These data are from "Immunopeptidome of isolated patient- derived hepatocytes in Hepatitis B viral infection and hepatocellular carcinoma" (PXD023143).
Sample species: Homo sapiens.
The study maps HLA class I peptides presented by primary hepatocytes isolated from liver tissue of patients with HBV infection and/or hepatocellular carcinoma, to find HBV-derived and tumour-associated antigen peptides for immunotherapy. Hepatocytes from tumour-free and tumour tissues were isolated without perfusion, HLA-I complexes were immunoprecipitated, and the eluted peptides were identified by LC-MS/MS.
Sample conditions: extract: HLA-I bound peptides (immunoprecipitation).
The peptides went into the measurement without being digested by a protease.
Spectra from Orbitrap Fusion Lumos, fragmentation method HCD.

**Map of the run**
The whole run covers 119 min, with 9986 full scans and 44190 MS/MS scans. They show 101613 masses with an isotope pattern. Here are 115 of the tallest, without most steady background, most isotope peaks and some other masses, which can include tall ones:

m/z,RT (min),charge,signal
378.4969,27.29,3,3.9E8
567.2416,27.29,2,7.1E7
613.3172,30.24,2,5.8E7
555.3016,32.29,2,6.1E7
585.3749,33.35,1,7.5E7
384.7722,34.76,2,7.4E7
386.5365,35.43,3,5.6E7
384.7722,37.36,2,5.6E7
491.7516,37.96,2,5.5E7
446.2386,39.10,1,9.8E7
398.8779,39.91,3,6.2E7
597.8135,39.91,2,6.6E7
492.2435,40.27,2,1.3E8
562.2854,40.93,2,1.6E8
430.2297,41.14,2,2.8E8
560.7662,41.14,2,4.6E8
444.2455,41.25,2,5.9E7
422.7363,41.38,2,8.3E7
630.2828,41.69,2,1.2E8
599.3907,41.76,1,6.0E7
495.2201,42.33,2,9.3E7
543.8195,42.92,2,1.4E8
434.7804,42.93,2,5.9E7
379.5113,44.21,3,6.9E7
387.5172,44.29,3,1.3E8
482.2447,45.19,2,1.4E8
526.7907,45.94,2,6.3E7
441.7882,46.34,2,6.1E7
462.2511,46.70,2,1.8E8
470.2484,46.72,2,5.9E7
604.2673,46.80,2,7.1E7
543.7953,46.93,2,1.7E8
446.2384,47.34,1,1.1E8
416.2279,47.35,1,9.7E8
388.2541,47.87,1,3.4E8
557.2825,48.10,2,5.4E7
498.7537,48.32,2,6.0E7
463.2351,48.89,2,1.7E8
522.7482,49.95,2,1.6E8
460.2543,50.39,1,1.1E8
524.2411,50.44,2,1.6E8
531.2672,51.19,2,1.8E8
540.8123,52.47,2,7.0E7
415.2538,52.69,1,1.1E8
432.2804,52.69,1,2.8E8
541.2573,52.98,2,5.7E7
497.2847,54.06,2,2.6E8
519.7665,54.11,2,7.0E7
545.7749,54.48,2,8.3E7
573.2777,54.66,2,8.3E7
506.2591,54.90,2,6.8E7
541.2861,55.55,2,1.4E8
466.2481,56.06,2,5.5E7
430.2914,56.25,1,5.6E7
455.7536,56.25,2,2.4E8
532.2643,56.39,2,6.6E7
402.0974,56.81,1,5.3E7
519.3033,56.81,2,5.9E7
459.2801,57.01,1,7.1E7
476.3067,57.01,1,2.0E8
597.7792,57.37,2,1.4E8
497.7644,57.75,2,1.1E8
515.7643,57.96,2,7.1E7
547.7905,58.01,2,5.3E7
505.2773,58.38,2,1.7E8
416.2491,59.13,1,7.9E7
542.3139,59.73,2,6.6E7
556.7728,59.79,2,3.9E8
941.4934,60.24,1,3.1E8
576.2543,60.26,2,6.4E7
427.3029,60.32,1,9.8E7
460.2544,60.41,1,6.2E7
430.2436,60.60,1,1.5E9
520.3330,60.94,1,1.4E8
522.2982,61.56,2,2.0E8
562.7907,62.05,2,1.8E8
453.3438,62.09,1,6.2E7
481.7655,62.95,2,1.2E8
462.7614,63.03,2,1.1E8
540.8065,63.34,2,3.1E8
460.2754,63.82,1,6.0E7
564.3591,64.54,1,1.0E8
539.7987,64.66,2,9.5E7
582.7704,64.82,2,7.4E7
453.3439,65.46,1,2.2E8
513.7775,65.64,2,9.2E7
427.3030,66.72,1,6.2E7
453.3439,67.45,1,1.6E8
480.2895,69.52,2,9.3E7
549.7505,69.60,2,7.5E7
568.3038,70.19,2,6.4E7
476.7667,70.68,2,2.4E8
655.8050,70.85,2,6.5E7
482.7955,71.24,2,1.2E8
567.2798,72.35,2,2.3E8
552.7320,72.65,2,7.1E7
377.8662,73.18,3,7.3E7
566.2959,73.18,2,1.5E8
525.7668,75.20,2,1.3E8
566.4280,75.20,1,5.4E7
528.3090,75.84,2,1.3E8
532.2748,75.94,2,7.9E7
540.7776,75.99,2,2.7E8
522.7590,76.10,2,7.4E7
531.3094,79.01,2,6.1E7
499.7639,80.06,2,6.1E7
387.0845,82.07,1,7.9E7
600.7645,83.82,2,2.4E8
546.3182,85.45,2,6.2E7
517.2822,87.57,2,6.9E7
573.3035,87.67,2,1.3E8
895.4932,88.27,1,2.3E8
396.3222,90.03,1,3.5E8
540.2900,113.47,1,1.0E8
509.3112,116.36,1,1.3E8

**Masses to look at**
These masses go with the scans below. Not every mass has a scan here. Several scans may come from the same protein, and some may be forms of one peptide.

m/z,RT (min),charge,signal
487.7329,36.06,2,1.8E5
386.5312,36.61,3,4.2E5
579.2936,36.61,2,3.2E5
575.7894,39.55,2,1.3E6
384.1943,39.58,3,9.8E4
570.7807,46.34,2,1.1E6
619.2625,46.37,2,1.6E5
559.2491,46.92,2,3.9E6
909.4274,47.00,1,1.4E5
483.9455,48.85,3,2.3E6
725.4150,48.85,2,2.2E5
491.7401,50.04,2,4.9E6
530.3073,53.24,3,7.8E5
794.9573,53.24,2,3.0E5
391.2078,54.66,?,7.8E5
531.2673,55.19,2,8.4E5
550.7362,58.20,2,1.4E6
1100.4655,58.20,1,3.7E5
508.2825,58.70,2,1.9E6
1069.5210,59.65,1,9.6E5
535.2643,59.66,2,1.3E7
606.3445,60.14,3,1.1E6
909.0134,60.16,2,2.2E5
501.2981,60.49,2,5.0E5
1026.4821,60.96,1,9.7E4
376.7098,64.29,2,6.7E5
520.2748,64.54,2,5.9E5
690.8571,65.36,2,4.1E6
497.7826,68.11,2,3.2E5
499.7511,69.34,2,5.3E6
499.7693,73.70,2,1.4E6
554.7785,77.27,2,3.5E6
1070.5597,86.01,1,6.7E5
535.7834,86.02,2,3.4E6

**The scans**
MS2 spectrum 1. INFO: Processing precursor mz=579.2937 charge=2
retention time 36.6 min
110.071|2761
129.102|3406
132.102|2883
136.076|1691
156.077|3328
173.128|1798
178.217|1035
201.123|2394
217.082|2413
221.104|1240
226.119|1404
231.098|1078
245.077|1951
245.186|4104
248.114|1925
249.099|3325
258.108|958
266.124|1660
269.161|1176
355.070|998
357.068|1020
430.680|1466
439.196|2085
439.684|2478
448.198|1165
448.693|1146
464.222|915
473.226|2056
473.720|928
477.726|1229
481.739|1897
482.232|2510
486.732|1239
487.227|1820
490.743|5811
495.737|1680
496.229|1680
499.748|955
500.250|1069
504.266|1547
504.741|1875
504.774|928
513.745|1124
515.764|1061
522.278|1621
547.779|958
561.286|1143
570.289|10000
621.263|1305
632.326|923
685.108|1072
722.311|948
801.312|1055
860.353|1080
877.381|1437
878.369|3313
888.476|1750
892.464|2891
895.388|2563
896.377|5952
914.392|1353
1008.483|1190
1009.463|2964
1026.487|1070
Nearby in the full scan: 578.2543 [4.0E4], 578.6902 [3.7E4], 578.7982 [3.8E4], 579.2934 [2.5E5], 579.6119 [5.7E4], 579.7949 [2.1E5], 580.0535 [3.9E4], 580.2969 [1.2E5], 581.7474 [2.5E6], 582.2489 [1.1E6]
Fragment annotation:
110.071	H immonium
132.102	y1
173.128	SL-CO internal
201.123	SL internal
217.082	DT internal
245.186	y2
248.114	b2-H2O
249.099	b2-NH3
266.124	b2
448.198	b8-H2O++
448.693	b8-NH3++
504.741	b9-H2O++
513.745	b9++
570.289	precursor-H2O++
621.263	b5-NH3
722.311	b6-NH3
892.464	y8
895.388	b8-H2O
896.377	b8-NH3
1008.483	b9-H2O
1009.463	b9-NH3
1026.487	b9
Likeliest peptide: QHEKDTSSLL, 90%
Source protein: RUN and FYVE domain-containing protein 1 (RUFY1, Q96T51)

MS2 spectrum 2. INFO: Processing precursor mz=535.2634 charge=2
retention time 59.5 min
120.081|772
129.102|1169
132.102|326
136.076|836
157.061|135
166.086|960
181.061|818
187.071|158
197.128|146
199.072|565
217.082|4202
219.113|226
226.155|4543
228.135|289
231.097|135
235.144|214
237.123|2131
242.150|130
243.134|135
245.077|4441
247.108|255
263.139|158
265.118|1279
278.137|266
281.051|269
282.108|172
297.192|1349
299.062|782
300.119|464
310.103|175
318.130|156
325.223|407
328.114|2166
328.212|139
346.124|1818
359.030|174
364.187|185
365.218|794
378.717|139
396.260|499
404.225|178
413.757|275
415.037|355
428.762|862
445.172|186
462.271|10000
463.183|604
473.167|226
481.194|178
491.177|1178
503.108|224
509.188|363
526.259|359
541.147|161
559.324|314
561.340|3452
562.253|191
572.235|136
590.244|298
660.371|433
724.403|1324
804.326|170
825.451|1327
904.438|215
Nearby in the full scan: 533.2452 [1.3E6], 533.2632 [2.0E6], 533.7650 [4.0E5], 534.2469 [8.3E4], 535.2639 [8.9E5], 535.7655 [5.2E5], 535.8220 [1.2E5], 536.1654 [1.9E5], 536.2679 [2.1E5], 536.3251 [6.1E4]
Fragment annotation:
120.081	F immonium
136.076	Y immonium
166.086	y1
197.128	VP internal
217.082	a2
219.113	y2-H2O
226.155	PK internal
231.097	ET internal
235.144	YV-CO internal
237.123	y2
245.077	b2
247.108	TY-H2O internal
263.139	YV internal
265.118	TY internal
297.192	PKA internal
318.130	a3
325.223	VPK internal
328.114	b3-H2O
346.124	b3
364.187	TYV internal
365.218	y3
396.260	VPKA internal
404.225	y7-H2O++
462.271	y4
481.194	a4
491.177	b4-H2O
509.188	b4
526.259	precursor-H2O++
561.340	y5
590.244	b5-H2O
724.403	y6
825.451	y7
904.438	b8
Likeliest peptide: DETYVPKAF, 99%
Source protein: Albumin (ALB, P02769, Bos taurus), a common contaminant

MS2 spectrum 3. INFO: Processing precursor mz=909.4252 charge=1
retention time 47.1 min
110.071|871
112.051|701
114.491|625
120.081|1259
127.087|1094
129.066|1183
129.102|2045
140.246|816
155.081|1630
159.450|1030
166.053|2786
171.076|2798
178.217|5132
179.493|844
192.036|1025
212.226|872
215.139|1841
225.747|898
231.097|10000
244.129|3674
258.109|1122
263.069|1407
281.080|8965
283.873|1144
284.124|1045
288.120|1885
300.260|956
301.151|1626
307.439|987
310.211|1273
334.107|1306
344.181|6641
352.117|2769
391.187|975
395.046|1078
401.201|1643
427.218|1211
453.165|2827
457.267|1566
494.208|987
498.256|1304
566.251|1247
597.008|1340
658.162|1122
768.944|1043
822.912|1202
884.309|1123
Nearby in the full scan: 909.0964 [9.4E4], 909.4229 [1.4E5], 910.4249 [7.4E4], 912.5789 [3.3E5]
Fragment annotation:
166.053	y1
215.139	LT internal
231.097	b2
263.069	y2-H2O
281.080	y2
288.120	y3-CH4SO
334.107	y3-H2O
344.181	b3
352.117	y3
401.201	LTAD internal
453.165	y4
457.267	b4
566.251	y5
Likeliest peptide: TEILTADM(ox), 99%
Source protein: Complement factor I (CFI, P05156)

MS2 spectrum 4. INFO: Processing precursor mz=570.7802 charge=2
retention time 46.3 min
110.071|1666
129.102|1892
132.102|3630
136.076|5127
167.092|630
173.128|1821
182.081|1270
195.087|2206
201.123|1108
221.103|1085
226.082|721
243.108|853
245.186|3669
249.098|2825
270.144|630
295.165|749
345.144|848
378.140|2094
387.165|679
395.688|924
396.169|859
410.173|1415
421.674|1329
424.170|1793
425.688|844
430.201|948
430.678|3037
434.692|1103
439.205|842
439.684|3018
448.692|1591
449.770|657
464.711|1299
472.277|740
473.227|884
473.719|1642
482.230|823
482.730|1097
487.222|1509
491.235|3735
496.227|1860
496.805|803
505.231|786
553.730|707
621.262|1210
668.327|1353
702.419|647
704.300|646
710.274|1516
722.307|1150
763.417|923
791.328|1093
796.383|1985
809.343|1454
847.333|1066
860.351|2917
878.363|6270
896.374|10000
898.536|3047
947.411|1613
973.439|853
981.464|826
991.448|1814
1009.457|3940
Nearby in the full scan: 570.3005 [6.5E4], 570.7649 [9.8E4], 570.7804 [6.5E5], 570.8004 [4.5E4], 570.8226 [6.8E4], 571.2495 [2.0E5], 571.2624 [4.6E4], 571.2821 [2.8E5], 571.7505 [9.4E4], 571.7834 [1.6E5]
Against scan 1, this peptide measures about 17.03 Da lighter. The peaks in common include scan 1's y1 and y2. Moved by the same mass, divided by the ion's charge: scan 1's b2 to 249.098, b9 to 1009.457, b9++ to 505.231.
Fragment annotation:
110.071	H immonium
132.102	y1
173.128	SL-CO internal
201.123	SL internal
221.103	a2
245.186	y2
249.098	b2
378.140	b3
396.169	b7-H2O++
439.684	b8-H2O++
448.692	b8++
496.227	b9-H2O++
505.231	b9++
621.262	b5
704.300	b6-H2O
722.307	b6
763.417	y7
791.328	b7-H2O
809.343	b7
878.363	b8-H2O
896.374	b8
981.464	a9
991.448	b9-H2O
1009.457	b9
Likeliest peptide: (pyro)-QHEKDTSSLL, 99%
Source protein: RUN and FYVE domain-containing protein 1 (RUFY1, Q96T51)

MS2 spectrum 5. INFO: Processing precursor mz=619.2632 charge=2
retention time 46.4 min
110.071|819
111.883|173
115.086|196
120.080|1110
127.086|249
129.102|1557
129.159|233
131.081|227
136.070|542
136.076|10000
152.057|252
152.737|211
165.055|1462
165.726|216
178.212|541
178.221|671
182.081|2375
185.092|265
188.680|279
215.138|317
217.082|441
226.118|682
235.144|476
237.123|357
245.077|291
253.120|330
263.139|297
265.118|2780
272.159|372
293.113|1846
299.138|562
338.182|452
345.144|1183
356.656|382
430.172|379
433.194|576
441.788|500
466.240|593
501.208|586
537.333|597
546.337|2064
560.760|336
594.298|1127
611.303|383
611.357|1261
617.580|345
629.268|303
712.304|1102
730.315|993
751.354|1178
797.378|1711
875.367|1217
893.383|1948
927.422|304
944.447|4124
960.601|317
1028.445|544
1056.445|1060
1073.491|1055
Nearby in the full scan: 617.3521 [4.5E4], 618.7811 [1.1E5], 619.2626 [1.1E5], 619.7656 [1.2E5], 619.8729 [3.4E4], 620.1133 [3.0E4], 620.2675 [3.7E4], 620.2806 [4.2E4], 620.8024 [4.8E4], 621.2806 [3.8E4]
Fragment annotation:
110.071	H immonium
136.076	Y immonium
182.081	y1
265.118	a2
293.113	b2
345.144	y2
356.656	b6-H2O++
430.172	b3
501.208	b4
629.268	b5
712.304	b6-H2O
730.315	b6
875.367	b7-H2O
893.383	b7
1028.445	a8
1056.445	b8
Likeliest peptide: YEHAQTYYY, 99%
Source protein: Trafficking protein particle complex subunit 11 (TRAPPC11, Q7Z392)

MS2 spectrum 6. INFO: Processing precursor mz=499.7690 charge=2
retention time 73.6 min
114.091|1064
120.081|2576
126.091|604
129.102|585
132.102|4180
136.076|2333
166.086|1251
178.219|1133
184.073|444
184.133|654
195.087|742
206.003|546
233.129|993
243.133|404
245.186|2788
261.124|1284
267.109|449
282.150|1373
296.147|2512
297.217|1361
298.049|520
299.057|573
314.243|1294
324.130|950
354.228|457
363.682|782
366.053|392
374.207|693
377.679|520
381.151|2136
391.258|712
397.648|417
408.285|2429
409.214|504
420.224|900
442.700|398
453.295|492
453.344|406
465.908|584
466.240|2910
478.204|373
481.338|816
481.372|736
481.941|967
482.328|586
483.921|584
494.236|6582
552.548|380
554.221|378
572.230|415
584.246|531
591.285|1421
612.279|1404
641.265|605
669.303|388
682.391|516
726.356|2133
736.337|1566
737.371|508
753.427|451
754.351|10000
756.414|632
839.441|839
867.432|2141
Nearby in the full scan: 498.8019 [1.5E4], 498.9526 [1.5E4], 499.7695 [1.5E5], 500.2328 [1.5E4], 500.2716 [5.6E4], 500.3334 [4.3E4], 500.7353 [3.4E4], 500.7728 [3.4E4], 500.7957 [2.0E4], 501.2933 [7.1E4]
Fragment annotation:
114.091	y1-H2O
132.102	y1
136.076	Y immonium
195.087	b2
233.129	PY-CO internal
245.186	y2
261.124	PY internal
267.109	HE internal
296.147	b6++
324.130	b3
374.207	IPY internal
377.679	b7++
381.151	b4
466.240	a5
494.236	b5
591.285	b6
726.356	a7
736.337	b7-H2O
754.351	b7
839.441	a8
867.432	b8
Likeliest peptide: GHEGIPYLI, 99%
Source protein: 17-beta-hydroxysteroid dehydrogenase 13 (HSD17B13, Q7Z5P4)

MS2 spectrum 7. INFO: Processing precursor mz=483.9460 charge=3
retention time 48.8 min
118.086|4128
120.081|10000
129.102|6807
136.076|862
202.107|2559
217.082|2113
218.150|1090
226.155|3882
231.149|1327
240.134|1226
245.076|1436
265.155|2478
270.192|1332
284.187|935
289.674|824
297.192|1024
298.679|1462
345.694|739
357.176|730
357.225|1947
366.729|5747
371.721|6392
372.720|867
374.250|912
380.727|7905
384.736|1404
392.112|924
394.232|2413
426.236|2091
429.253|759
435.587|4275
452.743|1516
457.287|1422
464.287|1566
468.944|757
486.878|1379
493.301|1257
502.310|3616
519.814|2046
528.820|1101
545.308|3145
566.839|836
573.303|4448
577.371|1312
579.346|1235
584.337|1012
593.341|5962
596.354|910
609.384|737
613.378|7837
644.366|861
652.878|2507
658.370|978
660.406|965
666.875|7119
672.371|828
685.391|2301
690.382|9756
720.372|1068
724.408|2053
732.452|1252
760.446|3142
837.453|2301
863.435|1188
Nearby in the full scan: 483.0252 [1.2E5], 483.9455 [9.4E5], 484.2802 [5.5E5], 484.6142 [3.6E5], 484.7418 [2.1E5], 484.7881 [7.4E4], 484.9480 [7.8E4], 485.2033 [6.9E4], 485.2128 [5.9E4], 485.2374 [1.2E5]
Fragment annotation:
118.086	y1
120.081	F immonium
226.155	PK internal
265.155	y2
270.192	b2
297.192	PKA internal
298.679	b5-NH3++
345.694	y6++
357.225	b3
371.721	b6-H2O++
380.727	b6++
426.236	PKAE internal
429.253	b7++
493.301	b8++
519.814	b9-H2O++
528.820	b9++
573.303	PKAEF internal
584.337	b10-H2O++
596.354	b5-NH3
613.378	b5
666.875	b11++
672.371	y6-H2O
690.382	y6
732.452	a6
760.446	b6
837.453	y7
Likeliest peptide: RLSQKFPKAEFV, 99%
Source protein: Albumin (ALB, P02769, Bos taurus), a common contaminant

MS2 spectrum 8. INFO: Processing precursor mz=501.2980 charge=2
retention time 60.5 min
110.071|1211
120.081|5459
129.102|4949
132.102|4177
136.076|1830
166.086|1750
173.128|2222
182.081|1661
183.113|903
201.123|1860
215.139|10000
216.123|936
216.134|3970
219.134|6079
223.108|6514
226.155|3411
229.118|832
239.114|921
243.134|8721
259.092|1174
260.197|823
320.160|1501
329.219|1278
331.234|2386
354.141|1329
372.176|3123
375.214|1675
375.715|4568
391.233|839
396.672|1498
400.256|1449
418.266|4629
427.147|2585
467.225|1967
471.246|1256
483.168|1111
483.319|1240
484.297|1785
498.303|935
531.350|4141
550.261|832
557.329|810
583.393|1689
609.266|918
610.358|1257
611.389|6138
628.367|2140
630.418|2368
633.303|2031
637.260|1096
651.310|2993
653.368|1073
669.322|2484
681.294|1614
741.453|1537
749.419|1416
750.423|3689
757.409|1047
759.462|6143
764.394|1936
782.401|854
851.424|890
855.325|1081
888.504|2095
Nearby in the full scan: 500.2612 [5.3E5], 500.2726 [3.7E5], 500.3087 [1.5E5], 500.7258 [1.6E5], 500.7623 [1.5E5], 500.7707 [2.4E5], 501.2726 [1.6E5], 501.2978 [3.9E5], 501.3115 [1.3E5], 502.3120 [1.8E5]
Fragment annotation:
132.102	y1
201.123	y4-NH3++
215.139	a2
243.134	b2
329.219	LSK internal
331.234	y3
372.176	b3
400.256	y4-H2O
418.266	y4
471.246	b4
531.350	y5
630.418	y6
741.453	y7-H2O
759.462	y7
888.504	y8
Likeliest peptide: LEEVLSKAL, 99%
Source protein: Growth arrest and DNA damage-inducible protein GADD45 alpha (GADD45A, P24522)

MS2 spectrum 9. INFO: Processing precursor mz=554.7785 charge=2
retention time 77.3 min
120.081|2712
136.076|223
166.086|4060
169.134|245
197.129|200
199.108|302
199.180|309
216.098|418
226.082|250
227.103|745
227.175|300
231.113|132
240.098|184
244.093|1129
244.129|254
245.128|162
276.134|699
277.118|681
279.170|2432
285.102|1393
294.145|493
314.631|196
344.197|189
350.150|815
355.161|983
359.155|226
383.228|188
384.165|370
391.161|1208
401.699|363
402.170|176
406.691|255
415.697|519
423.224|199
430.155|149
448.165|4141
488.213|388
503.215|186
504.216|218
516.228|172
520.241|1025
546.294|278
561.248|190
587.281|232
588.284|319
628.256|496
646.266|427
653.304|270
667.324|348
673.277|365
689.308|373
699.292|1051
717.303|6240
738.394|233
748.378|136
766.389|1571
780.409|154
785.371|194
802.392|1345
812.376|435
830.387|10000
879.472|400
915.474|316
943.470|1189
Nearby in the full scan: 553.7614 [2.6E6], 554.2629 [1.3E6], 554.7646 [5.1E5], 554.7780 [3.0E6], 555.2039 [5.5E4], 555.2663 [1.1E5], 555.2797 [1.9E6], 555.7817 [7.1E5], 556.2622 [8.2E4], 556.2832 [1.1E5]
Fragment annotation:
120.081	F immonium
136.076	Y immonium
166.086	y1
199.108	PT internal
199.180	LL-CO internal
227.175	LL internal
279.170	y2
285.102	b2
314.631	b5-H2O++
350.150	b6-H2O++
359.155	b6++
383.228	PTAL internal
384.165	b3-CH4SO
406.691	b7-H2O++
415.697	b7++
430.155	b3-H2O
448.165	b3
628.256	b5-H2O
646.266	b5
653.304	b6-CH4SO
689.308	a6
699.292	b6-H2O
717.303	b6
766.389	b7-CH4SO
802.392	a7
812.376	b7-H2O
830.387	b7
879.472	b8-CH4SO
915.474	a8
943.470	b8
Likeliest peptide: M(ox)HYPTALLF, 99%
Source protein: Deoxyribonuclease-1-like 1 (DNASE1L1, P49184)
Likely interfering peptide: NEFPVPEQF [z=2] - b2 244.093, y2 294.145, b3 391.161, b4 488.213, y4 520.241, b5 587.281

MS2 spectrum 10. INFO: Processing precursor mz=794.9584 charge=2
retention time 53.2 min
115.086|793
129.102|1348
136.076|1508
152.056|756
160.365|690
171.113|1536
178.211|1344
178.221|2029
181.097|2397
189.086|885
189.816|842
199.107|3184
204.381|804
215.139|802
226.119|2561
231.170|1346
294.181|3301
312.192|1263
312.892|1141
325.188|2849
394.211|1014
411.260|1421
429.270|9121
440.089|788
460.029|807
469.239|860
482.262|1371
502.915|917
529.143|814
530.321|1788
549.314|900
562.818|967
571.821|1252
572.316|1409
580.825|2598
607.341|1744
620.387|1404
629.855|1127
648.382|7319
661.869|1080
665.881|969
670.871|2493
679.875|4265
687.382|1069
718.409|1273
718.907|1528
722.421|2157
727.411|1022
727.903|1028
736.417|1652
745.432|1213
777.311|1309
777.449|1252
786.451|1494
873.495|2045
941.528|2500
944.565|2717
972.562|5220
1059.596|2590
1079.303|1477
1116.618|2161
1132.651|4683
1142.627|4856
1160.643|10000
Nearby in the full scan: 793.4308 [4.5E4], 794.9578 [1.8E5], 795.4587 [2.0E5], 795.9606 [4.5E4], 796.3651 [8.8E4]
Fragment annotation:
136.076	Y immonium
171.113	TP-CO internal
181.097	TP-H2O internal
189.086	ST internal
199.107	TP internal
215.139	TL internal
226.119	PQ internal
231.170	y2
294.181	PTL-H2O internal
312.192	PTL internal
325.188	VPQ internal
411.260	y4-H2O
429.270	y4
530.321	y5
549.314	b4
571.821	b10-H2O++
572.316	b10-NH3++
580.825	b10++
620.387	a5
648.382	b5
670.871	b12-H2O++
679.875	b12++
727.903	b13-NH3++
736.417	b13++
745.432	b6
873.495	b7
941.528	y9
944.565	a8
972.562	b8
1059.596	b9
1132.651	a10
1142.627	b10-H2O
1160.643	b10
Likeliest peptide: YTRKVPQVSTPTLV, 99%
Source protein: Albumin (ALB, P02769, Bos taurus), a common contaminant

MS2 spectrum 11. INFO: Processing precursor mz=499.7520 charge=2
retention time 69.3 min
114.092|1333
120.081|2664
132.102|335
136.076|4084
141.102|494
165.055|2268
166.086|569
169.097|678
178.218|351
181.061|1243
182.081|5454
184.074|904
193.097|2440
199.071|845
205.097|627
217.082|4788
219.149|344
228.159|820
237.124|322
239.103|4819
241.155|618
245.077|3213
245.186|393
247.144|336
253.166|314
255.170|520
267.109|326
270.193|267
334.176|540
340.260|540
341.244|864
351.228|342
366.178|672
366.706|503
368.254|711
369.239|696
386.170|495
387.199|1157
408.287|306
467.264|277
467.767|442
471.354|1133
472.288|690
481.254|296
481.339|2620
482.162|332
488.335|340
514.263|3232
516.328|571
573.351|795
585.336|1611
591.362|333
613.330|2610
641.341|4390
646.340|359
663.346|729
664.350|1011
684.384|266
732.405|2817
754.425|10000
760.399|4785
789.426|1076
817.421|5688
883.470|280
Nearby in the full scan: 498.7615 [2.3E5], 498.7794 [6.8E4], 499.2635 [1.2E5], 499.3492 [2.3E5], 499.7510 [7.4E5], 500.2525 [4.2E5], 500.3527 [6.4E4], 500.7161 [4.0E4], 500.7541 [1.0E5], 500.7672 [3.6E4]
Fragment annotation:
120.081	F immonium
136.076	Y immonium
182.081	y1
205.097	FG internal
217.082	a2
219.149	VF-CO internal
239.103	y2
245.077	b2
247.144	VF internal
270.193	IR internal
386.170	y3
514.263	b4
516.328	IRVF internal
585.336	a5
613.330	b5
641.341	y5
732.405	a6
754.425	y6
760.399	b6
789.426	a7
817.421	b7
883.470	y7
Likeliest peptide: DEIRVFGY, 99%
Source protein: Beta-klotho (KLB, Q86Z14)

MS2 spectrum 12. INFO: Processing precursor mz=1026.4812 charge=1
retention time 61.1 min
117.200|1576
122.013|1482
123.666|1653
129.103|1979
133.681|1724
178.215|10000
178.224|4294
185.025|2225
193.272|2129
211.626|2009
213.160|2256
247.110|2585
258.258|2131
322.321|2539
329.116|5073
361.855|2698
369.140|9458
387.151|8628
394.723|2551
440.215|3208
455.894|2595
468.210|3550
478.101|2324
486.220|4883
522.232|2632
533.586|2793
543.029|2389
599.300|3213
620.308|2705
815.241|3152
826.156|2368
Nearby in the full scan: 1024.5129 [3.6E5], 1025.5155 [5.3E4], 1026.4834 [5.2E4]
Fragment annotation:
329.116	y2
387.151	b3
468.210	b4-H2O
486.220	b4
599.300	b5
Likeliest peptide: EEQVLVM(ox)Y, 95%
Source protein: Cullin-2 (CUL2, Q13617)

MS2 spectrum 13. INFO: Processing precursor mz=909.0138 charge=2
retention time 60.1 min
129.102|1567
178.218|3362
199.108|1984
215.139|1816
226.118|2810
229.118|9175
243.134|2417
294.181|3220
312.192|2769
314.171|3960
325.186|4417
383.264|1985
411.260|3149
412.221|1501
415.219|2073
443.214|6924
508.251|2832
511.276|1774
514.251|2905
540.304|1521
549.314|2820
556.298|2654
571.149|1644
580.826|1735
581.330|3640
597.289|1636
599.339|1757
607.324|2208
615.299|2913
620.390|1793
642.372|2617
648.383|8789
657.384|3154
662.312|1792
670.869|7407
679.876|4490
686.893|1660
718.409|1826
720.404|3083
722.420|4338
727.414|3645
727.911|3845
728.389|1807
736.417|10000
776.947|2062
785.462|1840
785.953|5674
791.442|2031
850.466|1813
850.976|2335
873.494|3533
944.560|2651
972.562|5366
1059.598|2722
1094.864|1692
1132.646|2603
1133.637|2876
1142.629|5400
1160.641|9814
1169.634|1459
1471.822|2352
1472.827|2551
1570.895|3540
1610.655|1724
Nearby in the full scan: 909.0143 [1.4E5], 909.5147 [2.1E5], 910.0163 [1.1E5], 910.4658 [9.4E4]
Compared with scan 10, this peptide measures about 228.11 Da heavier. Shared peaks include scan 10's b5, b7, b8, b9, b10, b10++, b12++ and b13++. Shifted by that mass: that scan's y4 to 657.384 (y6 here), y9 to 1169.634 (y11 here).
Fragment annotation:
199.108	TP internal
215.139	TL internal
226.118	PQ internal
229.118	y2-H2O
294.181	PTL-H2O internal
312.192	PTL internal
325.186	VPQ internal
411.260	PTLV internal
412.221	PQVS internal
540.304	PTLVE internal
549.314	b4
580.826	b10++
620.390	a5
648.383	b5
657.384	y6
670.869	b12-H2O++
679.876	b12++
727.414	b6-H2O
727.911	b13-NH3++
736.417	b13++
776.947	y14++
785.953	b14++
850.466	b15++
850.976	b15++ iso1
873.494	b7
972.562	b8
1059.598	b9
1132.646	a10
1142.629	b10-H2O
1160.641	b10
1169.634	y11
1471.822	b13
1472.827	b13 iso1
1570.895	b14
Likeliest peptide: YTRKVPQVSTPTLVEV, 99%
Source protein: Albumin (ALB, P02769, Bos taurus), a common contaminant

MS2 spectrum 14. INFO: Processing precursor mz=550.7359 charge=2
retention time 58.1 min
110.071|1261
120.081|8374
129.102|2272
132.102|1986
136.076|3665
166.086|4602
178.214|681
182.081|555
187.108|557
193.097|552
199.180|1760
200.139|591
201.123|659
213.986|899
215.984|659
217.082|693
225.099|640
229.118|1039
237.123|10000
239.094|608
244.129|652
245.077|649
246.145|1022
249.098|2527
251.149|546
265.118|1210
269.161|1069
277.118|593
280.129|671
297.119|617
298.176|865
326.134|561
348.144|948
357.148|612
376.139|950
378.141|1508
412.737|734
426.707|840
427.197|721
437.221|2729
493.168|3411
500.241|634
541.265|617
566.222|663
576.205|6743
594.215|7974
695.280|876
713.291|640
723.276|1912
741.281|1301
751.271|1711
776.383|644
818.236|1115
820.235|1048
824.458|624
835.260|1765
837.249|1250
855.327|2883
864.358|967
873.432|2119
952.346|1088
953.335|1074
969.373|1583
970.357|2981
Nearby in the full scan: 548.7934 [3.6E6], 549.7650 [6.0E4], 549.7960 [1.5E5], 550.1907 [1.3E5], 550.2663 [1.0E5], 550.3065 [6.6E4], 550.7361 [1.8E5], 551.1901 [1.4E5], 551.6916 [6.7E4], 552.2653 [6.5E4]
Fragment annotation:
110.071	H immonium
120.081	F immonium
132.102	y1
217.082	DT internal
229.118	y2-NH3
245.077	ED internal
246.145	y2
249.098	b2
378.141	b3
493.168	b4
566.222	a5
576.205	b5-H2O
594.215	b5
713.291	a6
723.276	b6-H2O
741.281	b6
855.327	b7
952.346	b8-NH3
969.373	b8
Likeliest peptide: (pyro)-QHEDTFNNL, 99%
Source protein: Acetyl-coenzyme A thioesterase (ACOT12, Q8WYK0)

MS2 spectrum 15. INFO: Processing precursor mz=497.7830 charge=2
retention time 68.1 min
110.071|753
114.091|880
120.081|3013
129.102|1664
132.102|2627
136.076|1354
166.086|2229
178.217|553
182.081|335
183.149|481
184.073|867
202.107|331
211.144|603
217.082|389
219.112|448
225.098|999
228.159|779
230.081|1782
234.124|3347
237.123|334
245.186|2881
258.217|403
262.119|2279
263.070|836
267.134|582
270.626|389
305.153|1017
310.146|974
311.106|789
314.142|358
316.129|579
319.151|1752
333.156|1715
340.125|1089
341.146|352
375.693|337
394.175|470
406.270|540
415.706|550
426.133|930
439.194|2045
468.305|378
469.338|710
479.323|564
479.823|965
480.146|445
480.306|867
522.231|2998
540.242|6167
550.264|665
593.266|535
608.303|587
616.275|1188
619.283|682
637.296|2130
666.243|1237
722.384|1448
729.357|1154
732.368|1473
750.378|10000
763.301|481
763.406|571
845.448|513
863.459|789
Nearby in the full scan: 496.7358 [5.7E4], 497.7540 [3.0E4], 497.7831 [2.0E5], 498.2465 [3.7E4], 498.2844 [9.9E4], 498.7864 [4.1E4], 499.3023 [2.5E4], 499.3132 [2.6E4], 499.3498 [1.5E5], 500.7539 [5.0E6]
Fragment annotation:
110.071	H immonium
114.091	y1-H2O
132.102	y1
183.149	PI-CO internal
211.144	PI internal
225.098	b2
245.186	y2
270.626	b5++
310.146	b6-H2O++
319.151	b6++
340.125	b3
375.693	b7++
439.194	b4
522.231	b5-H2O
540.242	b5
619.283	b6-H2O
637.296	b6
722.384	a7
732.368	b7-H2O
750.378	b7
845.448	b8-H2O
863.459	b8
Likeliest peptide: SHDVTPIIL, 99%
Source protein: Short transient receptor potential channel 6 (TRPC6, Q9Y210)

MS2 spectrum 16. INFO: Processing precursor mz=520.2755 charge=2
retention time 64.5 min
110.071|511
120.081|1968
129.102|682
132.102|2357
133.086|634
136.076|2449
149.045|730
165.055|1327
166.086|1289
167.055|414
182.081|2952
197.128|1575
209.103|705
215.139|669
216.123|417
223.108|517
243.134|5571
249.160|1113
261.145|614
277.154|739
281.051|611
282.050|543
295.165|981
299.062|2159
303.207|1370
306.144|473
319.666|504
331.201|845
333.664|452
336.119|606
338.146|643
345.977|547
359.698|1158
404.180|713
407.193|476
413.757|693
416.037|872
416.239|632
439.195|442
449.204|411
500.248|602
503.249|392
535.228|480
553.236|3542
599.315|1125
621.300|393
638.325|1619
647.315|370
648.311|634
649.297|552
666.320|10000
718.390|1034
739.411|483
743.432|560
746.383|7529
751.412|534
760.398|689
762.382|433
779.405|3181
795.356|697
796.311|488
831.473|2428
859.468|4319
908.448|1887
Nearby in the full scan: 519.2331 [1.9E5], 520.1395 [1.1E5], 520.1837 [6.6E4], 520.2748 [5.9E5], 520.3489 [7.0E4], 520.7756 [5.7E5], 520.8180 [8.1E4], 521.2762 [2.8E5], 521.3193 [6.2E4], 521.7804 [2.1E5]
Fragment annotation:
110.071	H immonium
132.102	y1
209.103	b2
243.134	y2-H2O
261.145	y2
333.664	b6++
338.146	b3
439.195	b4
535.228	b5-H2O
553.236	b5
638.325	a6
648.311	b6-H2O
649.297	b6-NH3
666.320	b6
751.412	a7
762.382	b7-NH3
779.405	b7
908.448	b8
Likeliest peptide: AHETNILEI, 99%
Source protein: Trafficking protein particle complex subunit 11 (TRAPPC11, Q7Z392)

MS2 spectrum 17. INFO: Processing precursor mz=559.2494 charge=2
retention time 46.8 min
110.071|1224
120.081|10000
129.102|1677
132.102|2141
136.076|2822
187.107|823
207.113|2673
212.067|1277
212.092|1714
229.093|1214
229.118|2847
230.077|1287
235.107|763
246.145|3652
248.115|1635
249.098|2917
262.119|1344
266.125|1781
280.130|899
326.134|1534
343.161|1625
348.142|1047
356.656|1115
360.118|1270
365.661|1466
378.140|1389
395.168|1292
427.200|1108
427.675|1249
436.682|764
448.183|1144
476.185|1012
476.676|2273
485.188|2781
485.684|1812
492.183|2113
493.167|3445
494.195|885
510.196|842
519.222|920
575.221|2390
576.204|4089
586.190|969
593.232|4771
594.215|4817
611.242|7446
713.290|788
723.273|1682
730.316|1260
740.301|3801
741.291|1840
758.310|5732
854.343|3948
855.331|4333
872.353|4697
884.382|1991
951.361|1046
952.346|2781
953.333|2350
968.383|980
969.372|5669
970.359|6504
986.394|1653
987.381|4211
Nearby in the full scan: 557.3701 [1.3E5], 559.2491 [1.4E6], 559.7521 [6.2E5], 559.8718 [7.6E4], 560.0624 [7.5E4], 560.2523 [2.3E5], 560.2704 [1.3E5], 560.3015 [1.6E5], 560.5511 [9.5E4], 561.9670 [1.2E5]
Relative to scan 14, this peptide measures about 17.03 Da heavier. The peaks in common include scan 14's y1 and y2. Moved by the same mass: that scan's b2 to 266.125, b3 to 395.168, b4 to 510.196, b5 to 611.242, b6 to 758.310.
Fragment annotation:
110.071	H immonium
120.081	F immonium
132.102	y1
229.093	NN internal
229.118	y2-NH3
246.145	y2
248.115	b2-H2O
249.098	b2-NH3
262.119	FN internal
266.125	b2
343.161	y3-NH3
378.140	b3-NH3
395.168	b3
427.675	b7-H2O++
436.682	b7++
485.188	b8-NH3++
492.183	b4-H2O
493.167	b4-NH3
510.196	b4
593.232	b5-H2O
594.215	b5-NH3
611.242	b5
730.316	a6
740.301	b6-H2O
758.310	b6
854.343	b7-H2O
855.331	b7-NH3
872.353	b7
968.383	b8-H2O
969.372	b8-NH3
986.394	b8
Likeliest peptide: QHEDTFNNL, 99%
Source protein: Acetyl-coenzyme A thioesterase (ACOT12, Q8WYK0)

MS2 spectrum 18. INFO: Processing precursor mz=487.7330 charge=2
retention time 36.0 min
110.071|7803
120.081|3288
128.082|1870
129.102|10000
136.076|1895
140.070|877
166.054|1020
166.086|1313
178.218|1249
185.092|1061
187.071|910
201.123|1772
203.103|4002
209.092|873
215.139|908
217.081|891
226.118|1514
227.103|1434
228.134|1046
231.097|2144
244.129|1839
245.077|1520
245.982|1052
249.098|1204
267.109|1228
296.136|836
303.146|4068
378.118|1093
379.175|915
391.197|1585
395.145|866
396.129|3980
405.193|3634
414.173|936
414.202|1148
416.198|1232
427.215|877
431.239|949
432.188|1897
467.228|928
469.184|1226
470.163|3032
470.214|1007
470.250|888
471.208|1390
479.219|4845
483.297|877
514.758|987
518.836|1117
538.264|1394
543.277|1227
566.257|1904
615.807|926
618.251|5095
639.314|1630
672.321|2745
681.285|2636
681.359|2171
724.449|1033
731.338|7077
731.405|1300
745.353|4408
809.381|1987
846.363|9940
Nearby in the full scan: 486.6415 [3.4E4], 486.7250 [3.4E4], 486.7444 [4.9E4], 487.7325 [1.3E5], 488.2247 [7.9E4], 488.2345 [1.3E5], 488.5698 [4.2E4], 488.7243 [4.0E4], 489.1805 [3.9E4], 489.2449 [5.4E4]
Fragment annotation:
110.071	H immonium
120.081	F immonium
166.086	y1
187.071	GE internal
226.118	b2-H2O
227.103	b2-NH3
244.129	b2
249.098	EH-H2O internal
267.109	EH internal
303.146	y2
405.193	b7++
414.173	y3-H2O
432.188	y3
479.219	precursor-NH3++
543.277	b5
618.251	y5
672.321	b6
731.338	y6
809.381	b7
846.363	y7
Likeliest peptide: KDLGEEHF, 99%
Source protein: Albumin (ALB, P02769, Bos taurus), a common contaminant

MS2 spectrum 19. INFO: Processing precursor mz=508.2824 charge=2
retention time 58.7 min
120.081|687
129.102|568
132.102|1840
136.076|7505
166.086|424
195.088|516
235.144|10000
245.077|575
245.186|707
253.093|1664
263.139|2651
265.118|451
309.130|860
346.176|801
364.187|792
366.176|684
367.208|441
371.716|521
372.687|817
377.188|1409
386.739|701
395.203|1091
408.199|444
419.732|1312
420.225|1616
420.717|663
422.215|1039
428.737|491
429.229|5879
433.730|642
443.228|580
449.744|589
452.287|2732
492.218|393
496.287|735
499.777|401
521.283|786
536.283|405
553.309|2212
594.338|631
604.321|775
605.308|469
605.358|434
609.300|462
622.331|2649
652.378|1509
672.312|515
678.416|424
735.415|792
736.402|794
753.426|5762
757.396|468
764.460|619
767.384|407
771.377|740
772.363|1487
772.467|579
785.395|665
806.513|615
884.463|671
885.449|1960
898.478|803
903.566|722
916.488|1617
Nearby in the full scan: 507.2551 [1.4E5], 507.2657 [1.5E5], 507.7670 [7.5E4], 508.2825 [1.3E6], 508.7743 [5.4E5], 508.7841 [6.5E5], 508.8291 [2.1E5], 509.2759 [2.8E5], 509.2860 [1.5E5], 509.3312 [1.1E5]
Fragment annotation:
132.102	y1
136.076	Y immonium
195.088	GH internal
235.144	a2
245.186	y2
263.139	b2
265.118	YT internal
309.130	GHN internal
346.176	b3-H2O
364.187	b3
377.188	b7-H2O++
395.203	TVGH internal
408.199	VGHN internal
422.215	GHNL internal
433.730	b8-H2O++
449.744	y8-H2O++
496.287	y4
536.283	y5-NH3
553.309	y5
652.378	y6
735.415	y7-H2O
736.402	y7-NH3
753.426	y7
771.377	b7
884.463	b8
898.478	y8-H2O
916.488	y8
Likeliest peptide: VYTVGHNLI, 99%
Source protein: Beta-klotho (KLB, Q86Z14)
Likely interfering peptide: DHLKDYLI [z=2] - b2 253.093, b3 366.176, b5 609.300, y6 764.460, b6 772.363, b7 885.449

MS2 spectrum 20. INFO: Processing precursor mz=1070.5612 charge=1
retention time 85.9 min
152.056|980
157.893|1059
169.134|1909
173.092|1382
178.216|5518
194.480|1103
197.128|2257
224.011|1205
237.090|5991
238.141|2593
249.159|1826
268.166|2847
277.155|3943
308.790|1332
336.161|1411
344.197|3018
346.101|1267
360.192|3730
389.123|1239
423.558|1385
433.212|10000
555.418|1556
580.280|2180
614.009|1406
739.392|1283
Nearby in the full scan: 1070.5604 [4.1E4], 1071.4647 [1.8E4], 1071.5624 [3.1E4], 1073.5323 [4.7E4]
Fragment annotation:
169.134	PV-CO internal
173.092	y2-CH4SO
197.128	PV internal
237.090	y2
249.159	a2
268.166	PVA internal
277.155	b2
336.161	y3
344.197	FPV internal
433.212	y4
580.280	y5
Likeliest peptide: IYLTFPVAM(ox), 98%
Source protein: Protein PET100 homolog, mitochondrial (PET100, P0DJ07)

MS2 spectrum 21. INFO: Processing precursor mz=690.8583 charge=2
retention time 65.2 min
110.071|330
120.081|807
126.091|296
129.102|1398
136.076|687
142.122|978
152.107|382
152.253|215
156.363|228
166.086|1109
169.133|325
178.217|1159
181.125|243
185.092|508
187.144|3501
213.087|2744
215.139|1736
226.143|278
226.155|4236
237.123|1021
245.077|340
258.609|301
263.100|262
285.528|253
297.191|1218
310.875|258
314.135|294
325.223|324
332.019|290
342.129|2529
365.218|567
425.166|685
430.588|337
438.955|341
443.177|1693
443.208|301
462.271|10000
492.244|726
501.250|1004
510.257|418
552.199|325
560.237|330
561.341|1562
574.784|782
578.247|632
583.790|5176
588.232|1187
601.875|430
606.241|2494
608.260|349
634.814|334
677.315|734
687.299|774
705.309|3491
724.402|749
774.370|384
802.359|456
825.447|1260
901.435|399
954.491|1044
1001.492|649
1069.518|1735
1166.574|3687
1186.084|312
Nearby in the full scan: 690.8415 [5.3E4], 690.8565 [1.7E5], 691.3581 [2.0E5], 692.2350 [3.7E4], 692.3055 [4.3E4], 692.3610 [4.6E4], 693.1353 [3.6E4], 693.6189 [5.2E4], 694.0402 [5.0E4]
Relative to scan 2, this peptide measures about 311.19 Da heavier. Shared peaks include scan 2's y1, y2, y3, y4, y5, y6 and y7.
Fragment annotation:
120.081	F immonium
136.076	Y immonium
166.086	y1
185.092	PD-CO internal
187.144	a2
213.087	PD internal
215.139	b2
226.155	PK internal
237.123	y2
245.077	DE internal
297.191	PKA internal
314.135	TPD internal
325.223	VPK internal
342.129	PDE internal
365.218	y3
443.177	TPDE internal
462.271	y4
561.341	y5
574.784	y10-H2O++
583.790	y10++
606.241	PDETY internal
705.309	PDETYV internal
724.402	y6
802.359	b7-H2O
825.447	y7
901.435	b8-H2O
954.491	y8
1069.518	y9
1166.574	y10
Likeliest peptide: LTPDETYVPKAF, 99%
Source protein: Albumin (ALB, P02769, Bos taurus), a common contaminant

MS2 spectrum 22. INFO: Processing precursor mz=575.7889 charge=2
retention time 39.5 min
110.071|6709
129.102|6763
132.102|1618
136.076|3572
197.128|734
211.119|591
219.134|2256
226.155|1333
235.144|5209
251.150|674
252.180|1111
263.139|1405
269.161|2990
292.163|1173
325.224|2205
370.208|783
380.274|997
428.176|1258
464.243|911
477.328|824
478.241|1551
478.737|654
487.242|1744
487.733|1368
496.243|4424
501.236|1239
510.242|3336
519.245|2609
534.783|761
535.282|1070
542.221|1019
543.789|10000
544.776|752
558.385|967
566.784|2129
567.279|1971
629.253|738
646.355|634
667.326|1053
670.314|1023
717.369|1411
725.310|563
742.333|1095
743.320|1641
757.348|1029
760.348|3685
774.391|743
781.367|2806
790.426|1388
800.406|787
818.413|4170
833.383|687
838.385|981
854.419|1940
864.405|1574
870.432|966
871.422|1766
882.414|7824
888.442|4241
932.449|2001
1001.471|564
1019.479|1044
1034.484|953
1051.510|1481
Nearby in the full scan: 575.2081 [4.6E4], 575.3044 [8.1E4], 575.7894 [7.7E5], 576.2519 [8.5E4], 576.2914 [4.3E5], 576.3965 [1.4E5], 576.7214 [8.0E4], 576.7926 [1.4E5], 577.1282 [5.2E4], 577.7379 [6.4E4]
Fragment annotation:
110.071	H immonium
132.102	y1
136.076	Y immonium
251.150	y2-H2O
269.161	y2
370.208	y3
501.236	b8-H2O++
510.242	b8++
543.789	precursor-CH4SO++
566.784	precursor-H2O++
567.279	precursor-NH3++
667.326	b5
717.369	b6-CH4SO
781.367	b6
818.413	b7-CH4SO
854.419	a7
864.405	b7-H2O
882.414	b7
1001.471	b8-H2O
1019.479	b8
Likeliest peptide: RYM(ox)SINTHL, 99%
Source protein: Casein kinase I isoform gamma-1 (CSNK1G1, Q9HCP0) (or a close relative)

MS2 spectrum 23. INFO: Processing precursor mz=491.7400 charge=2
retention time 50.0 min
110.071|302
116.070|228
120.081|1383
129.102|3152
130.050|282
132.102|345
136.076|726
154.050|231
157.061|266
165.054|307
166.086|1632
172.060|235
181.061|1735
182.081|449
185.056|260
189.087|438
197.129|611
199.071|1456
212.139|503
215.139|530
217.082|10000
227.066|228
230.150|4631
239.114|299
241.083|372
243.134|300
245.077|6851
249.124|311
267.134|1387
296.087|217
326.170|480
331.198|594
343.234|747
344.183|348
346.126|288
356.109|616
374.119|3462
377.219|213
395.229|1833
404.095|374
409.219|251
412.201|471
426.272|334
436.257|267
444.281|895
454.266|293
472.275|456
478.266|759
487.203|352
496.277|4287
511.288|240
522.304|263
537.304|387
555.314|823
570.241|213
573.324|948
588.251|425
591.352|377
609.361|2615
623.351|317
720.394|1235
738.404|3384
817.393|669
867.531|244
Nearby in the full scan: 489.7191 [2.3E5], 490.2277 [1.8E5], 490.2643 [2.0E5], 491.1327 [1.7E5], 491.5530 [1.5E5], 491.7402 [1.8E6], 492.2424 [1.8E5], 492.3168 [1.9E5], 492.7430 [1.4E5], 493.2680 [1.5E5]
Fragment annotation:
120.081	F immonium
166.086	y1
197.129	IT-H2O internal
212.139	TK-H2O internal
215.139	IT internal
217.082	a2
227.066	b2-H2O
230.150	TK internal
243.134	EI internal
245.077	b2
249.124	y2-H2O
267.134	y2
326.170	EIT-H2O internal
331.198	TKT internal
343.234	ITK internal
344.183	EIT internal
346.126	a3
356.109	b3-H2O
374.119	b3
377.219	y3-H2O
395.229	y3
444.281	ITKT internal
472.275	EITK internal
478.266	y4-H2O
487.203	b4
496.277	y4
570.241	b5-H2O
588.251	b5
591.352	y5-H2O
609.361	y5
720.394	y6-H2O
738.404	y6
817.393	b7
Likeliest peptide: DEEITKTF, 99%
Source protein: 17-beta-hydroxysteroid dehydrogenase 13 (HSD17B13, Q7Z5P4)

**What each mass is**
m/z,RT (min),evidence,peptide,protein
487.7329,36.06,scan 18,KDLGEEHF,"ALB of Bos taurus, a contaminant"
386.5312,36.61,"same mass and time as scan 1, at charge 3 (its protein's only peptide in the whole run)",QHEKDTSSLL,RUFY1 (rests on one peptide)
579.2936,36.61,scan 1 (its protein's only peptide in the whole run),QHEKDTSSLL,RUFY1 (rests on one peptide)
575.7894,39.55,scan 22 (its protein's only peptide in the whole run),RYM(ox)SINTHL,CSNK1G1 (or a close relative) (rests on one peptide)
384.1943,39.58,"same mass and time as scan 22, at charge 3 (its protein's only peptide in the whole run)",RYM(ox)SINTHL,CSNK1G1 (or a close relative) (rests on one peptide)
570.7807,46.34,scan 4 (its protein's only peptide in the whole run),(pyro)-QHEKDTSSLL,RUFY1 (rests on one peptide)
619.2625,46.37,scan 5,YEHAQTYYY,TRAPPC11
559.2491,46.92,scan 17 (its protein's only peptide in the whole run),QHEDTFNNL,ACOT12 (rests on one peptide)
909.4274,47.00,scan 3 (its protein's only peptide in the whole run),TEILTADM(ox),CFI (rests on one peptide)
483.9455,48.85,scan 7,RLSQKFPKAEFV,"ALB of Bos taurus, a contaminant"
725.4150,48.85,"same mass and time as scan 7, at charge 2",RLSQKFPKAEFV,"ALB of Bos taurus, a contaminant"
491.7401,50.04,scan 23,DEEITKTF,HSD17B13
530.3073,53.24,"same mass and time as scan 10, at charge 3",YTRKVPQVSTPTLV,"ALB of Bos taurus, a contaminant"
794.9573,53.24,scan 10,YTRKVPQVSTPTLV,"ALB of Bos taurus, a contaminant"
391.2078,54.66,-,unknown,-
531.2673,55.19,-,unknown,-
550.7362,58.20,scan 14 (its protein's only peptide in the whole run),(pyro)-QHEDTFNNL,ACOT12 (rests on one peptide)
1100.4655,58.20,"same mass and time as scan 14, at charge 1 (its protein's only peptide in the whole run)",(pyro)-QHEDTFNNL,ACOT12 (rests on one peptide)
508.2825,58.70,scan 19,VYTVGHNLI,KLB
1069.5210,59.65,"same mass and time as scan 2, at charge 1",DETYVPKAF,"ALB of Bos taurus, a contaminant"
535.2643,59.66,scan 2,DETYVPKAF,"ALB of Bos taurus, a contaminant"
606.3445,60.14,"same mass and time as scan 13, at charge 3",YTRKVPQVSTPTLVEV,"ALB of Bos taurus, a contaminant"
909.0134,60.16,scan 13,YTRKVPQVSTPTLVEV,"ALB of Bos taurus, a contaminant"
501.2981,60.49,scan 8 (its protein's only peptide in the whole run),LEEVLSKAL,GADD45A (rests on one peptide)
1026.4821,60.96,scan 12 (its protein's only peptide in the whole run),EEQVLVM(ox)Y,CUL2 (rests on one peptide)
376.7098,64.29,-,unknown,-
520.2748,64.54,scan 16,AHETNILEI,TRAPPC11
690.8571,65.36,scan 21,LTPDETYVPKAF,"ALB of Bos taurus, a contaminant"
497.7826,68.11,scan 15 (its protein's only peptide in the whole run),SHDVTPIIL,TRPC6 (rests on one peptide)
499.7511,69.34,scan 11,DEIRVFGY,KLB
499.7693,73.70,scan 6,GHEGIPYLI,HSD17B13
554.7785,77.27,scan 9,M(ox)HYPTALLF,DNASE1L1
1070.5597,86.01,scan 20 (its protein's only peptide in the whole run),IYLTFPVAM(ox),PET100 (rests on one peptide)
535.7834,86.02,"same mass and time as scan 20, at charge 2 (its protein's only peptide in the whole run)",IYLTFPVAM(ox),PET100 (rests on one peptide)

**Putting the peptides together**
- Scans 2, 7, 10, 13, 18 and 21: 6 peptides of Albumin (ALB, P02769, Bos taurus), a common contaminant. These scans cover residues 36-43, 241-252, 434-449 and 514-525 of its 607 residues.
- Scans 5 and 16: 2 peptides of Trafficking protein particle complex subunit 11 (TRAPPC11, Q7Z392). These scans cover residues 193-201 and 259-267 of its 1133 residues.
- Scans 6 and 23: 2 peptides of 17-beta-hydroxysteroid dehydrogenase 13 (HSD17B13, Q7Z5P4). These scans cover residues 134-141 and 175-183 of its 300 residues.
- Scans 11 and 19: 2 peptides of Beta-klotho (KLB, Q86Z14). These scans cover residues 266-274 and 450-457 of its 1044 residues.